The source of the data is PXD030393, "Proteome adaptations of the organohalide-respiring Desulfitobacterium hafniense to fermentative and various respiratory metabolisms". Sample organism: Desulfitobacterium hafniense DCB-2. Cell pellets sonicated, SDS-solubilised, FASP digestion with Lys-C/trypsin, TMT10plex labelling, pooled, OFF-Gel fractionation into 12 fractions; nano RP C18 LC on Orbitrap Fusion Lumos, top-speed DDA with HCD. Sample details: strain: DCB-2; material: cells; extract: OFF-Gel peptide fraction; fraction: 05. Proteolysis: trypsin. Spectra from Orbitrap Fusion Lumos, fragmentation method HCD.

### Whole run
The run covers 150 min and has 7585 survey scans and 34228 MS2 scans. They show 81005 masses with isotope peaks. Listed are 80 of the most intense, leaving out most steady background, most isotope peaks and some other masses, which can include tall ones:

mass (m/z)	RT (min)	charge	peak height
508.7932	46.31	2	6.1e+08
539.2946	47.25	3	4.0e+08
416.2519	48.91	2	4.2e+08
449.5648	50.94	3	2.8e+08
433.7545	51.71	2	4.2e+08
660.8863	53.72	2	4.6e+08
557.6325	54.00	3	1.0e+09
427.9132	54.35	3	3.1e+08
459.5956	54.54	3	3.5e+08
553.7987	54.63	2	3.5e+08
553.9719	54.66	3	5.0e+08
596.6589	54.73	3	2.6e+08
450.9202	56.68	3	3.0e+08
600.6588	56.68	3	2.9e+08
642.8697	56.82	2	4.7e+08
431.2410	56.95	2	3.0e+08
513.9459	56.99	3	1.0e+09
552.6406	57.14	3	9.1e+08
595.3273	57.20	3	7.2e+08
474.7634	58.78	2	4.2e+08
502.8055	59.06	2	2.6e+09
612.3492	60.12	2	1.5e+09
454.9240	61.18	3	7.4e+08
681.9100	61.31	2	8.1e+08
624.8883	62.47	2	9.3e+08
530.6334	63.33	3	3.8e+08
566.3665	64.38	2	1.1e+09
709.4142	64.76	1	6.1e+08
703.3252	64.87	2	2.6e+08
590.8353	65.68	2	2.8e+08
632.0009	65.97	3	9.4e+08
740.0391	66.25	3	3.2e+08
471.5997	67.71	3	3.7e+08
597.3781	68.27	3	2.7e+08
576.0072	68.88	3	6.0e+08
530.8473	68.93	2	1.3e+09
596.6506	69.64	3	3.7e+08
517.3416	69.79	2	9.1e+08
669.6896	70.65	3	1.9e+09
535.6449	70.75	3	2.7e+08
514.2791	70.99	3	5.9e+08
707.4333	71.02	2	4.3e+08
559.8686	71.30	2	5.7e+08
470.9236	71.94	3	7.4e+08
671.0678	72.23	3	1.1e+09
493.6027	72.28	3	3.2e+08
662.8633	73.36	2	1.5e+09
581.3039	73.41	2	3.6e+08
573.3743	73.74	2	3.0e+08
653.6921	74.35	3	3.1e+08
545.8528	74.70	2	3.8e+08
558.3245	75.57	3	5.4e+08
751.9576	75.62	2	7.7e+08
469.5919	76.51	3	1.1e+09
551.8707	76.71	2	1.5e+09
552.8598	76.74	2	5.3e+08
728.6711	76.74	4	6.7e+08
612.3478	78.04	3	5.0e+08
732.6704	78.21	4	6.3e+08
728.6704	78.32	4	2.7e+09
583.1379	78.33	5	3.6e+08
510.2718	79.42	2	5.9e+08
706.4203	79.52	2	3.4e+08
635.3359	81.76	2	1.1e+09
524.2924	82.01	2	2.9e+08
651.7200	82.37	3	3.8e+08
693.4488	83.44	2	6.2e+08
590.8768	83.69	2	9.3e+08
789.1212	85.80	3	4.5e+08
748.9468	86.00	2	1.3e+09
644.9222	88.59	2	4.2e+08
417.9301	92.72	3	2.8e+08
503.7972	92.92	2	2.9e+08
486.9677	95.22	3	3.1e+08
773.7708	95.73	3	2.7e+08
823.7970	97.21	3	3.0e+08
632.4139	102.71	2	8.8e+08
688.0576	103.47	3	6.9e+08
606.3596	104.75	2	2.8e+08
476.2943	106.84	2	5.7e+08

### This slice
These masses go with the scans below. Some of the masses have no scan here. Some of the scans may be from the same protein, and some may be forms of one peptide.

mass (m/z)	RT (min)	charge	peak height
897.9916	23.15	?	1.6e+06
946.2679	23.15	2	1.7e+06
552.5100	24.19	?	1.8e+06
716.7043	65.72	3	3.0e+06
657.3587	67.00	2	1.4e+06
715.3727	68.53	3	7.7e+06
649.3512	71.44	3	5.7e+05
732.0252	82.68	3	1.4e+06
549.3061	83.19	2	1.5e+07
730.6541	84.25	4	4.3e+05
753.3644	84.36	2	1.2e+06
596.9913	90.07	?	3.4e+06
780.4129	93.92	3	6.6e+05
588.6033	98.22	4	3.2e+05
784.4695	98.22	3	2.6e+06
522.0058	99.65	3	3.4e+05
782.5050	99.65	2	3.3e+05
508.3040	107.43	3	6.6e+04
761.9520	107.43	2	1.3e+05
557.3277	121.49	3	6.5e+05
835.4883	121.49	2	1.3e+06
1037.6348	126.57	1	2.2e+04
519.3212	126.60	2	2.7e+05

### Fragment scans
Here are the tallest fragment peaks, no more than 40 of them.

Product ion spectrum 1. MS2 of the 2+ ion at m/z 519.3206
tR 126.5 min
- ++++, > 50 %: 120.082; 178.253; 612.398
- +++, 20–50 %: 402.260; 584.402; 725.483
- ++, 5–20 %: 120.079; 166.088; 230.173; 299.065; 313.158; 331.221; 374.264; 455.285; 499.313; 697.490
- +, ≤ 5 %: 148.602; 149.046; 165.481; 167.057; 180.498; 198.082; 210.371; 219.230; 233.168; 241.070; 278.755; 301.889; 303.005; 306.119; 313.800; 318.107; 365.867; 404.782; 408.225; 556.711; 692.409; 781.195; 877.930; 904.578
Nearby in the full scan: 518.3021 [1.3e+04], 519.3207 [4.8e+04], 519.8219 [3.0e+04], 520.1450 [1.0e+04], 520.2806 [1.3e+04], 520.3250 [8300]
Annotated peaks: [(120.082, "imm. F"), (166.088, "y1"), (230.173, "whole tag"), (313.158, "y2"), (331.221, "b1"), (374.264, "a2"), (402.260, "b2"), (499.313, "b3"), (584.402, "a4"), (612.398, "b4"), (697.490, "a5"), (725.483, "b5")]
First choice: [TMT6plex]-TAPILFF
Match confidence: very high, 99%

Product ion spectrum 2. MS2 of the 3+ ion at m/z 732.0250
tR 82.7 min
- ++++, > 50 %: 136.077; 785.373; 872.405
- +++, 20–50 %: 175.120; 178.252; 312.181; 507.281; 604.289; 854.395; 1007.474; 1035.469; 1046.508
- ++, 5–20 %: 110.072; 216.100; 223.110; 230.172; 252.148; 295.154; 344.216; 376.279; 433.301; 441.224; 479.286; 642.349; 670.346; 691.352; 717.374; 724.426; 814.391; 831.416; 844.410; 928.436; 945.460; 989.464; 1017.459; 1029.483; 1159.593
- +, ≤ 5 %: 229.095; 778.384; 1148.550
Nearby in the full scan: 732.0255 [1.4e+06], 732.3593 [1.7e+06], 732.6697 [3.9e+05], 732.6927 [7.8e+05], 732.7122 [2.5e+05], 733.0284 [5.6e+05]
Annotated peaks: [(110.072, "imm. H"), (136.077, "imm. Y"), (175.120, "y1"), (216.100, "int TN"), (229.095, "int NN"), (230.172, "whole tag"), (295.154, "y2-NH3"), (312.181, "y2"), (344.216, "b2"), (441.224, "y3"), (479.286, "a3"), (507.281, "b3"), (604.289, "y4"), (642.349, "a4"), (670.346, "b4"), (717.374, "y5"), (785.373, "b5"), (814.391, "y6-NH3"), (831.416, "y6"), (844.410, "a6"), (854.395, "b6-H2O"), (872.405, "b6"), (928.436, "y7-NH3"), (945.460, "y7"), (1007.474, "a7"), (1017.459, "b7-H2O"), (1029.483, "y8-NH3"), (1035.469, "b7"), (1046.508, "y8"), (1148.550, "b8"), (1159.593, "y9")]
First choice: [TMT6plex]-GGYYDSYLTNNIYEHR
Match confidence: very high, 99%

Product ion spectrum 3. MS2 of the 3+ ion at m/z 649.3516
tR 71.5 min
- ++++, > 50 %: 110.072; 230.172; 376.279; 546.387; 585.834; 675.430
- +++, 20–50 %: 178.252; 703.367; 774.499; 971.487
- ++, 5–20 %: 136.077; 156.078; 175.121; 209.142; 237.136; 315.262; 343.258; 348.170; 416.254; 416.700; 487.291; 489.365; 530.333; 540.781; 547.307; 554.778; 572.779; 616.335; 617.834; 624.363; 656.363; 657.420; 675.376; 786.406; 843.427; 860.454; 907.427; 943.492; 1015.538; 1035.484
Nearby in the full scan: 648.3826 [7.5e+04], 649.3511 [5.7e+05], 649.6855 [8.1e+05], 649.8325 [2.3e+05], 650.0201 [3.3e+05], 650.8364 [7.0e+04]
Annotated peaks: [(110.072, "imm. H"), (209.142, "int HV-CO"), (230.172, "whole tag"), (237.136, "int HV"), (376.279, "y1"), (416.254, "b1"), (487.291, "b2"), (489.365, "y2"), (546.387, "y3"), (616.335, "b3"), (657.420, "y4-H2O"), (675.376, "a4"), (675.430, "y4"), (703.367, "b4"), (774.499, "y5"), (786.406, "b5-CH4SO"), (843.427, "b6-CH4SO"), (907.427, "b6"), (971.487, "b7-CH4SO"), (1035.484, "b7")]
First choice: [TMT6plex]-WAESM[Oxidation]GQHVEGIK[TMT6plex]
Match confidence: very high, 99%

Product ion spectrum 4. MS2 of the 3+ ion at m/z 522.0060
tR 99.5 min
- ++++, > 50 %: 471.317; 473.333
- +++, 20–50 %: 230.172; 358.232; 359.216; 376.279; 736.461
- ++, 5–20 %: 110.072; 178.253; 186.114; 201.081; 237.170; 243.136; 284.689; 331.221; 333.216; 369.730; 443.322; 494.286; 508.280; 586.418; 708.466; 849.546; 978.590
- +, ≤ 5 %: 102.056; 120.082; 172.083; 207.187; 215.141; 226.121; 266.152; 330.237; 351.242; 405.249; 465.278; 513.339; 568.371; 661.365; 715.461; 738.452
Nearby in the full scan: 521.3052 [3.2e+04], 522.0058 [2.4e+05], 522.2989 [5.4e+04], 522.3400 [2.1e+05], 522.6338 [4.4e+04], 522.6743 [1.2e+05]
Annotated peaks: [(102.056, "imm. E"), (215.141, "int LE-CO"), (230.172, "whole tag"), (237.170, "y2++"), (243.136, "int LE"), (266.152, "int PPA"), (330.237, "a1"), (358.232, "b1"), (376.279, "y1"), (443.322, "a2"), (471.317, "b2"), (473.333, "y2"), (508.280, "int PPALE"), (568.371, "b3"), (586.418, "y3"), (708.466, "a5"), (715.461, "y4"), (736.461, "b5"), (849.546, "b6"), (978.590, "b7")]
First choice: [TMT6plex]-QLPPALELPK[TMT6plex]
Match confidence: very high, 99%

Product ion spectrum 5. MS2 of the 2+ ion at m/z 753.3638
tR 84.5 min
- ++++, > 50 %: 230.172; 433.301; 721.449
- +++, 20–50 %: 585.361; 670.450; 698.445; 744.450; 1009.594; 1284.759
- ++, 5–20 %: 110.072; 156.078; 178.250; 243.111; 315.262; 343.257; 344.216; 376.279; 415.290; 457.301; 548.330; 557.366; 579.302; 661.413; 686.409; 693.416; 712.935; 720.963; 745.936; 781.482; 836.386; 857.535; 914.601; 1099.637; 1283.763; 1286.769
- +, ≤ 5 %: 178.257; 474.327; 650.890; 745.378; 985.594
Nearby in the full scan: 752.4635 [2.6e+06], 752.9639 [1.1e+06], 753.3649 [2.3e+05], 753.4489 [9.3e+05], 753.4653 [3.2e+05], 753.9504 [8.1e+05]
Annotated peaks: [(110.072, "imm. H"), (156.078, "y1"), (230.172, "whole tag"), (579.302, "b3"), (836.386, "b5")]
First choice: [TMT6plex]-SFDPC[Carbamidomethyl]LAC[Carbamidomethyl]AVH
Match confidence: very low, 35%

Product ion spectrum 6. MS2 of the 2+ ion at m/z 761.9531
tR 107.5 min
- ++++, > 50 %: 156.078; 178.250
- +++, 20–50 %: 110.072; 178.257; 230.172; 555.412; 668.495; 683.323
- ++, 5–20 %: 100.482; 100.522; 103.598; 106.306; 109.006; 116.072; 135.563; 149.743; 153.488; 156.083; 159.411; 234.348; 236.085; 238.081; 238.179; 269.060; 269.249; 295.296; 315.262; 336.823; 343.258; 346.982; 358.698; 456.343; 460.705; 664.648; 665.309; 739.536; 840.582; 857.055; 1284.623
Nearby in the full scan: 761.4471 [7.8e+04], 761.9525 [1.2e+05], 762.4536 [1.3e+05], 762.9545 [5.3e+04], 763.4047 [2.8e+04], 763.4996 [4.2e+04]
Annotated peaks: [(110.072, "imm. H"), (156.078, "y1"), (230.172, "whole tag"), (315.262, "a1"), (343.258, "b1"), (456.343, "b2"), (555.412, "b3"), (665.309, "y6-H2O"), (668.495, "b4"), (683.323, "y6"), (739.536, "b5"), (840.582, "b6")]
First choice: [TMT6plex]-LIVIATPPEGFH
Match confidence: very high, 99%

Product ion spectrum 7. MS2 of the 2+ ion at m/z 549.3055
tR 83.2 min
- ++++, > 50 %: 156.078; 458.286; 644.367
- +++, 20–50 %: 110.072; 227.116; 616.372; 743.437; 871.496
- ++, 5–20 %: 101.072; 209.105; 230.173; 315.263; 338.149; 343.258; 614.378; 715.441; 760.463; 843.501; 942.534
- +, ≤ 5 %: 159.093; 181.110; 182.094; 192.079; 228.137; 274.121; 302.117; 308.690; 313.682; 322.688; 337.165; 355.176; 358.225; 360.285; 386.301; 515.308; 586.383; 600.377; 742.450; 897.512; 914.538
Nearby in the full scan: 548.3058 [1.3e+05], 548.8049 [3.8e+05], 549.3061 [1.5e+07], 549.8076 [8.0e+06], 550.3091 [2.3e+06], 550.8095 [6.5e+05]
Annotated peaks: [(101.072, "imm. Q"), (110.072, "imm. H"), (156.078, "y1"), (159.093, "imm. W"), (209.105, "y2-H2O"), (227.116, "y2"), (228.137, "int VQ"), (230.173, "whole tag"), (274.121, "int DW-CO"), (302.117, "int DW"), (315.263, "a1"), (337.165, "y3-H2O"), (338.149, "y3-NH3"), (343.258, "b1"), (355.176, "y3"), (458.286, "b2"), (616.372, "a3"), (644.367, "b3"), (715.441, "a4"), (743.437, "b4"), (843.501, "a5"), (871.496, "b5"), (914.538, "a6"), (942.534, "b6")]
First choice: [TMT6plex]-IDWVQAH
Match confidence: very high, 99%

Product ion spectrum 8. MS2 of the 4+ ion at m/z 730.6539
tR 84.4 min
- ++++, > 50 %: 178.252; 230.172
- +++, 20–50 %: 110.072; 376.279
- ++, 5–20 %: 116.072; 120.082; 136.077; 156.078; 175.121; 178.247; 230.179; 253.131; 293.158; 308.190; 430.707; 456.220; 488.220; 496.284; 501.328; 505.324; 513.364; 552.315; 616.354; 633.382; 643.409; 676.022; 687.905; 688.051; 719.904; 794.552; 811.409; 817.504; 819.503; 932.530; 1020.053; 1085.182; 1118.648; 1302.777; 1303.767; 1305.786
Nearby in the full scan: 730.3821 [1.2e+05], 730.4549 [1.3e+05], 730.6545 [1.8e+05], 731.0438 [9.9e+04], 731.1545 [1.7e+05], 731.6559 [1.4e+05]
Annotated peaks: [(110.072, "imm. H"), (120.082, "imm. F"), (230.172, "whole tag"), (293.158, "b3++"), (308.190, "y3-H2O++"), (376.279, "y1"), (430.707, "b6++"), (488.220, "b7++"), (505.324, "y2"), (616.354, "y3-NH3"), (633.382, "y3"), (817.504, "y5"), (932.530, "y6")]
First choice: [TMT6plex]-AM[Oxidation]HAGM[Oxidation]DAVK[TMT6plex]PFLAGDALQEK[TMT6plex]
Match confidence: high, 90%

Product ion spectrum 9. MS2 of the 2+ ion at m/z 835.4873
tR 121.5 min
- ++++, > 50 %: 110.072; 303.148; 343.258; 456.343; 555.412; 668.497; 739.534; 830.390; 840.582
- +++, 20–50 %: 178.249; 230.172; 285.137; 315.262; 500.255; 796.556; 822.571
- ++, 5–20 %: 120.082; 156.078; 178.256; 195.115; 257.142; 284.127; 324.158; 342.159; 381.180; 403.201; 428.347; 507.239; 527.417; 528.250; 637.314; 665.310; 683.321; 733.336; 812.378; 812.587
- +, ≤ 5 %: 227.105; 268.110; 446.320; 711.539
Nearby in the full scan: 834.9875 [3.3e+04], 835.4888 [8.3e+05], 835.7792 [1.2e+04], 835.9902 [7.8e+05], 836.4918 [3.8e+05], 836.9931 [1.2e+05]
Relative to scan 6, the neutral mass is about 147.07 Da heavier. Shared peaks include that scan's b1, b2, b3, b4, b5 and b6. Shifted by that mass: scan 6's y1 to 303.148 (y2 here), y6 to 830.390 (y7 here).
Annotated peaks: [(110.072, "imm. H"), (120.082, "imm. F"), (195.115, "int PP"), (227.105, "int PE"), (230.172, "whole tag"), (284.127, "int PEG"), (285.137, "y2-H2O"), (303.148, "y2"), (315.262, "a1"), (324.158, "int PPE"), (342.159, "int GFH"), (343.258, "b1"), (381.180, "int PPEG"), (428.347, "a2"), (456.343, "b2"), (507.239, "y4"), (527.417, "a3"), (528.250, "int PPEGF"), (555.412, "b3"), (665.310, "int PPEGFH"), (668.497, "b4"), (711.539, "a5"), (733.336, "y6"), (739.534, "b5"), (812.378, "y7-H2O"), (812.587, "a6"), (822.571, "b6-H2O"), (830.390, "y7"), (840.582, "b6")]
First choice: [TMT6plex]-LIVIATPPEGFHF
Match confidence: very high, 99%

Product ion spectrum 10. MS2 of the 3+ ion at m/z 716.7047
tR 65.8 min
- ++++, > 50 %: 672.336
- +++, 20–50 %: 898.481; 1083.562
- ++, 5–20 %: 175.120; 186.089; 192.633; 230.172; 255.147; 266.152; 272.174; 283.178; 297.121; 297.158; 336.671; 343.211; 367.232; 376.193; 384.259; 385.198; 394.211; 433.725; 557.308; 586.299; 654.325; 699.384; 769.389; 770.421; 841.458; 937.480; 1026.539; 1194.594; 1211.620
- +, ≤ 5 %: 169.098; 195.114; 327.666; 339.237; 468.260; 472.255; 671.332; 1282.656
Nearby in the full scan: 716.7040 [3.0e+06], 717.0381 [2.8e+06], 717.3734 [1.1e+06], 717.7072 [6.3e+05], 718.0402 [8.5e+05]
Annotated peaks: [(169.098, "int PA"), (175.120, "y1"), (186.089, "int QG"), (195.114, "int PP"), (230.172, "whole tag"), (255.147, "y2-NH3"), (266.152, "int PPA"), (272.174, "y2"), (297.158, "int PAQ"), (327.666, "b3-H2O++"), (336.671, "b3++"), (339.237, "a1"), (343.211, "y3"), (367.232, "b1"), (376.193, "b4-H2O++"), (385.198, "b4++"), (394.211, "int PPAQ"), (433.725, "b5++"), (472.255, "y4"), (557.308, "b2"), (586.299, "y5"), (654.325, "b10++"), (672.336, "b3"), (699.384, "y6"), (769.389, "b4"), (770.421, "y7"), (841.458, "y8"), (898.481, "y9"), (937.480, "b6"), (1026.539, "y10"), (1083.562, "y11"), (1194.594, "y12-NH3"), (1211.620, "y12"), (1282.656, "y13")]
First choice: [TMT6plex]-HW[Trp->Kynurenin]DPPAQGQGAALNEAPR
Match confidence: high, 90%

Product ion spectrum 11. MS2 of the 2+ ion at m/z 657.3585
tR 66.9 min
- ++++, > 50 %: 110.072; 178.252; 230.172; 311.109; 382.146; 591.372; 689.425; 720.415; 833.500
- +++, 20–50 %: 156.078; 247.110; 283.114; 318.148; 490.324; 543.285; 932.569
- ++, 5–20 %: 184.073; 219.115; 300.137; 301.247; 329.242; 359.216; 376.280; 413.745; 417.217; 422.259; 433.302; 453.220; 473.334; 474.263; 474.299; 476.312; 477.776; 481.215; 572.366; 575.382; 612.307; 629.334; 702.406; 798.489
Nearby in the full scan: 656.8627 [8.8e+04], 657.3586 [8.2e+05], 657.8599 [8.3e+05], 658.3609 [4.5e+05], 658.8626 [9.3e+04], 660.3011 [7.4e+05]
Annotated peaks: [(230.172, "whole tag"), (247.110, "b2-CH4SO"), (283.114, "a2"), (311.109, "b2"), (318.148, "b3-CH4SO"), (376.280, "y1"), (382.146, "b3"), (417.217, "b4-CH4SO"), (433.302, "y2"), (453.220, "a4"), (481.215, "b4"), (490.324, "y3"), (591.372, "y4"), (702.406, "y5-H2O"), (720.415, "y5"), (833.500, "y6"), (932.569, "y7")]
First choice: M[Oxidation]YAVIETGGK[TMT6plex]
Match confidence: very high, 99%

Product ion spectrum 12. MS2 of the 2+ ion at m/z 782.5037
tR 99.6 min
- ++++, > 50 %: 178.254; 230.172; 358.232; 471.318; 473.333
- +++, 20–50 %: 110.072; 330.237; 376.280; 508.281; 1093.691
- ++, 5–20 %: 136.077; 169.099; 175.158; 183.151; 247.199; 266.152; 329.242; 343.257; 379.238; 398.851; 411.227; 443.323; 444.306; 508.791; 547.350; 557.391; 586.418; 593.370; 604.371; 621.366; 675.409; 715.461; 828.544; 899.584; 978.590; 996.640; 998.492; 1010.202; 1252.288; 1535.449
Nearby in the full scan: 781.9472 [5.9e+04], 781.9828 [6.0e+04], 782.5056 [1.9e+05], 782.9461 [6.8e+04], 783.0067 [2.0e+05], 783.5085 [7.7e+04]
Same neutral mass as scan 4, at another charge and at about the same time. Shared peaks include that scan's b1, b2, b7, y1, y2, y3 and y4.
Annotated peaks: [(169.099, "int PA"), (230.172, "whole tag"), (266.152, "int PPA"), (330.237, "a1"), (358.232, "b1"), (376.280, "y1"), (379.238, "int LPPA"), (411.227, "int PALE"), (443.323, "a2"), (471.318, "b2"), (473.333, "y2"), (508.281, "int PPALE"), (547.350, "y8++"), (586.418, "y3"), (621.366, "int PPALEL"), (715.461, "y4"), (828.544, "y5"), (899.584, "y6"), (978.590, "b7"), (996.640, "y7"), (1093.691, "y8")]
First choice: [TMT6plex]-QLPPALELPK[TMT6plex]
Match confidence: very high, 99%

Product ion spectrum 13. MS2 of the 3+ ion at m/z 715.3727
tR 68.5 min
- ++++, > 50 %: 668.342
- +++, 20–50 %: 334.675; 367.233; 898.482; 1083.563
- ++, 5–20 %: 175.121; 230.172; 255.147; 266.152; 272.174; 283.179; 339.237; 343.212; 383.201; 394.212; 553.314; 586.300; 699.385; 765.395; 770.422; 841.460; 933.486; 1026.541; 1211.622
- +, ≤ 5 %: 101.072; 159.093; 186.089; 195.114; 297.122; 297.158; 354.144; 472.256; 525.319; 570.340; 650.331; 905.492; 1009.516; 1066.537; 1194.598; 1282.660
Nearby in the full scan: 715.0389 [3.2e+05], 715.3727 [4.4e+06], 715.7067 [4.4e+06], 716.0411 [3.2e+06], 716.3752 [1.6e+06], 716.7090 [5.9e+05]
Compared with scan 10, the neutral mass is about 4.00 Da lighter. Shared peaks include scan 10's y6, y7, y8, y9, y10, y11, y12 and y13. Shifted by that mass, divided by the ion's charge: scan 10's b2 to 553.314, b3 to 668.342, b3++ to 334.675, b4 to 765.395, b4++ to 383.201.
Annotated peaks: [(101.072, "imm. Q"), (159.093, "imm. W"), (175.121, "y1"), (186.089, "int QG"), (195.114, "int PP"), (230.172, "whole tag"), (255.147, "y2-NH3"), (266.152, "int PPA"), (272.174, "y2"), (297.158, "int PAQ"), (334.675, "b3++"), (339.237, "a1"), (343.212, "y3"), (367.233, "b1"), (383.201, "b4++"), (394.212, "int PPAQ"), (472.256, "y4"), (525.319, "a2"), (553.314, "b2"), (586.300, "y5"), (650.331, "b3-H2O"), (668.342, "b3"), (699.385, "y6"), (765.395, "b4"), (770.422, "y7"), (841.460, "y8"), (898.482, "y9"), (905.492, "a6"), (933.486, "b6"), (1009.516, "y10-NH3"), (1026.541, "y10"), (1066.537, "y11-NH3"), (1083.563, "y11"), (1194.598, "y12-NH3"), (1211.622, "y12"), (1282.660, "y13")]
First choice: [TMT6plex]-HWDPPAQGQGAALNEAPR
Match confidence: very high, 99%

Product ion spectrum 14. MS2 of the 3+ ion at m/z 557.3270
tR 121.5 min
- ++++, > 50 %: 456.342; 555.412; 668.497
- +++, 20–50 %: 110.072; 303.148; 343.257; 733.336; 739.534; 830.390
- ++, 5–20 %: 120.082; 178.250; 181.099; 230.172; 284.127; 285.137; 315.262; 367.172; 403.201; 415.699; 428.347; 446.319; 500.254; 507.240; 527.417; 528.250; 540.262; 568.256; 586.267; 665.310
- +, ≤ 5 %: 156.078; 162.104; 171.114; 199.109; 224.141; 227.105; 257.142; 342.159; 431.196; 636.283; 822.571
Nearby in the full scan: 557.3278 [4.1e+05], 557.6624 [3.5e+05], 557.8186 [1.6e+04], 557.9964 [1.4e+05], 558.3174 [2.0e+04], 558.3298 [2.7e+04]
The same neutral mass as scan 9, at another charge and at about the same time. The peaks in common include scan 9's b2, b3, b4, b5, y2, y4, y6 and y7.
Annotated peaks: [(110.072, "imm. H"), (120.082, "imm. F"), (171.114, "int TP-CO"), (181.099, "int TP-H2O"), (199.109, "int TP"), (227.105, "int PE"), (230.172, "whole tag"), (284.127, "int PEG"), (285.137, "y2-H2O"), (303.148, "y2"), (315.262, "a1"), (342.159, "int GFH"), (343.257, "b1"), (367.172, "y6++"), (415.699, "y7++"), (428.347, "a2"), (431.196, "int PEGF"), (456.342, "b2"), (507.240, "y4"), (527.417, "a3"), (528.250, "int PPEGF"), (555.412, "b3"), (568.256, "int PEGFH"), (636.283, "y5"), (665.310, "int PPEGFH"), (668.497, "b4"), (733.336, "y6"), (739.534, "b5"), (822.571, "b6-H2O"), (830.390, "y7")]
First choice: [TMT6plex]-LIVIATPPEGFHF
Match confidence: very high, 99%

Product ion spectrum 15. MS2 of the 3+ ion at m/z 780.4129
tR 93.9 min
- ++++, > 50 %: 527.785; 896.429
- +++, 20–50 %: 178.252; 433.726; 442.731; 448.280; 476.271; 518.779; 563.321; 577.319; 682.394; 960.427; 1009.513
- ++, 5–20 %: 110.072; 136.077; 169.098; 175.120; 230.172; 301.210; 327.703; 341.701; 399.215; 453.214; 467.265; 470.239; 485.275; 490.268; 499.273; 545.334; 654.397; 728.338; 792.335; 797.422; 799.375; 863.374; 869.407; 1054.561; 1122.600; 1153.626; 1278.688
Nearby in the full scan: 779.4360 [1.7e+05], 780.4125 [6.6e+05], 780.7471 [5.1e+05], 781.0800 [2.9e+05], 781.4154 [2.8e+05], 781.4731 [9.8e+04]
Annotated peaks: [(110.072, "imm. H"), (169.098, "int PA"), (175.120, "y1"), (230.172, "whole tag"), (301.210, "b1"), (341.701, "b4++"), (399.215, "b5++"), (433.726, "b6-H2O++"), (442.731, "b6++"), (448.280, "b2"), (453.214, "int HN[Deamidated]SI"), (470.239, "y4-CH4SO"), (490.268, "b7-H2O++"), (499.273, "b7++"), (518.779, "b8-H2O++"), (527.785, "b8++"), (545.334, "b3"), (577.319, "b9++"), (654.397, "a4"), (682.394, "b4"), (728.338, "y7-CH4SO"), (792.335, "y7"), (797.422, "b5"), (799.375, "y8-CH4SO"), (863.374, "y8"), (896.429, "y9-CH4SO"), (960.427, "y9"), (1009.513, "y10-CH4SO"), (1054.561, "b8"), (1122.600, "y11-CH4SO"), (1153.626, "b9"), (1278.688, "y13-CH4SO")]
First choice: [TMT6plex]-AFPHN[Deamidated]SIGVILPAGSNPM[Oxidation]DR
Match confidence: high, 90%
Competing matches: [TMT6plex]-AFPHN[Deamidated]SIGVILPAGSNP[Oxidation]MDR (very low, 5%)
Same sequence; the site is what is uncertain.

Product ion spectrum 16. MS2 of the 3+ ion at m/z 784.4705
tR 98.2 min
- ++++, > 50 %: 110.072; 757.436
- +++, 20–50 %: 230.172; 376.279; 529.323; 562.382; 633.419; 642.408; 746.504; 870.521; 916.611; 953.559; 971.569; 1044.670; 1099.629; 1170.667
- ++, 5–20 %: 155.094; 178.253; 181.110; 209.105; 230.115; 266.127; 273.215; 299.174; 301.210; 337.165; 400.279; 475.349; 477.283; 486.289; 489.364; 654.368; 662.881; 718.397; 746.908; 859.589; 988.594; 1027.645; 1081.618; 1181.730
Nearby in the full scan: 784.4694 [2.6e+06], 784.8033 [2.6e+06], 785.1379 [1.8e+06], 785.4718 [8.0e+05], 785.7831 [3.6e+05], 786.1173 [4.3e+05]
Annotated peaks: [(110.072, "imm. H"), (181.110, "int AH-CO"), (209.105, "int AH"), (230.115, "int TQ"), (230.172, "whole tag"), (266.127, "int HQ"), (273.215, "a1"), (299.174, "int QGI"), (301.210, "b1"), (337.165, "int QAH"), (376.279, "y1"), (400.279, "b2"), (475.349, "y2"), (529.323, "b3"), (562.382, "y3"), (633.419, "y4"), (642.408, "b4"), (654.368, "b10++"), (718.397, "b11++"), (746.504, "y5"), (746.908, "b12++"), (757.436, "b5"), (859.589, "y6"), (870.521, "b6"), (916.611, "y7"), (953.559, "b7-H2O"), (971.569, "b7"), (1027.645, "y8-NH3"), (1044.670, "y8"), (1081.618, "b8-H2O"), (1099.629, "b8"), (1170.667, "b9"), (1181.730, "y9")]
First choice: [TMT6plex]-AVEIDLTQAHQGILASVK[TMT6plex]
Match confidence: very high, 99%

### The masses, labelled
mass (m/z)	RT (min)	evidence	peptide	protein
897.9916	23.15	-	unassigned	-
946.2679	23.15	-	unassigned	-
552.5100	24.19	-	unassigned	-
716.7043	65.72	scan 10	[TMT6plex]-HW[Trp->Kynurenin]DPPAQGQGAALNEAPR	Nickel-dependent hydrogenase large subunit (B8G2D8)
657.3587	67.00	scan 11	M[Oxidation]YAVIETGGK[TMT6plex]	rplU
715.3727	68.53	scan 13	[TMT6plex]-HWDPPAQGQGAALNEAPR	Nickel-dependent hydrogenase large subunit (B8G2D8)
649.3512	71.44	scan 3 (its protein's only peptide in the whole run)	[TMT6plex]-WAESM[Oxidation]GQHVEGIK[TMT6plex]	Transport-associated protein (B8FYQ6) (rests on one peptide)
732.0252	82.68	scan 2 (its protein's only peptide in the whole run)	[TMT6plex]-GGYYDSYLTNNIYEHR	Nudix hydrolase domain-containing protein (B8FRS9) (rests on one peptide)
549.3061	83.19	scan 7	[TMT6plex]-IDWVQAH	ahcY
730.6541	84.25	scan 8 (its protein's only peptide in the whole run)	[TMT6plex]-AM[Oxidation]HAGM[Oxidation]DAVK[TMT6plex]PFLAGDALQEK[TMT6plex]	Cobalamin B12-binding domain protein (B8FW55) (rests on one peptide)
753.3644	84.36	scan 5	[TMT6plex]-SFDPC[Carbamidomethyl]LAC[Carbamidomethyl]AVH (only a guess)	Nickel-dependent hydrogenase large subunit (B8G2D8), if the peptide is right
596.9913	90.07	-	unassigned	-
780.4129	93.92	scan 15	[TMT6plex]-AFPHN[Deamidated]SIGVILPAGSNPM[Oxidation]DR (site uncertain)	nadE
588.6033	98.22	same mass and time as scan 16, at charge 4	[TMT6plex]-AVEIDLTQAHQGILASVK[TMT6plex]	nadE
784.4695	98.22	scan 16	[TMT6plex]-AVEIDLTQAHQGILASVK[TMT6plex]	nadE
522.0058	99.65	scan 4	[TMT6plex]-QLPPALELPK[TMT6plex]	nadE
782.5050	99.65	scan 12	[TMT6plex]-QLPPALELPK[TMT6plex]	nadE
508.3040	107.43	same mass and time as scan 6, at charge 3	[TMT6plex]-LIVIATPPEGFH	Transcriptional regulator, XRE family (B8FZM0)
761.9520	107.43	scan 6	[TMT6plex]-LIVIATPPEGFH	Transcriptional regulator, XRE family (B8FZM0)
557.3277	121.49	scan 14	[TMT6plex]-LIVIATPPEGFHF	Transcriptional regulator, XRE family (B8FZM0)
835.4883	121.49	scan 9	[TMT6plex]-LIVIATPPEGFHF	Transcriptional regulator, XRE family (B8FZM0)
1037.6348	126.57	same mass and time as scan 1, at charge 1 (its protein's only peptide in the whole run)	[TMT6plex]-TAPILFF	Stage 0 sporulation protein A homolog (B8FU39) (rests on one peptide)
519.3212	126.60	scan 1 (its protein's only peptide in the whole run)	[TMT6plex]-TAPILFF	Stage 0 sporulation protein A homolog (B8FU39) (rests on one peptide)

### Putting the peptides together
- Scans 4, 12, 15 and 16: 3 peptides of NH(3)-dependent NAD(+) synthetase (nadE, B8FWX5). These scans cover residues 50-69, 83-100 and 242-251 of its 255 residues.
- Scans 6, 9 and 14: 2 peptides of Transcriptional regulator, XRE family (Dhaf_1034, B8FZM0). These scans cover residues 169-181 of its 181 residues.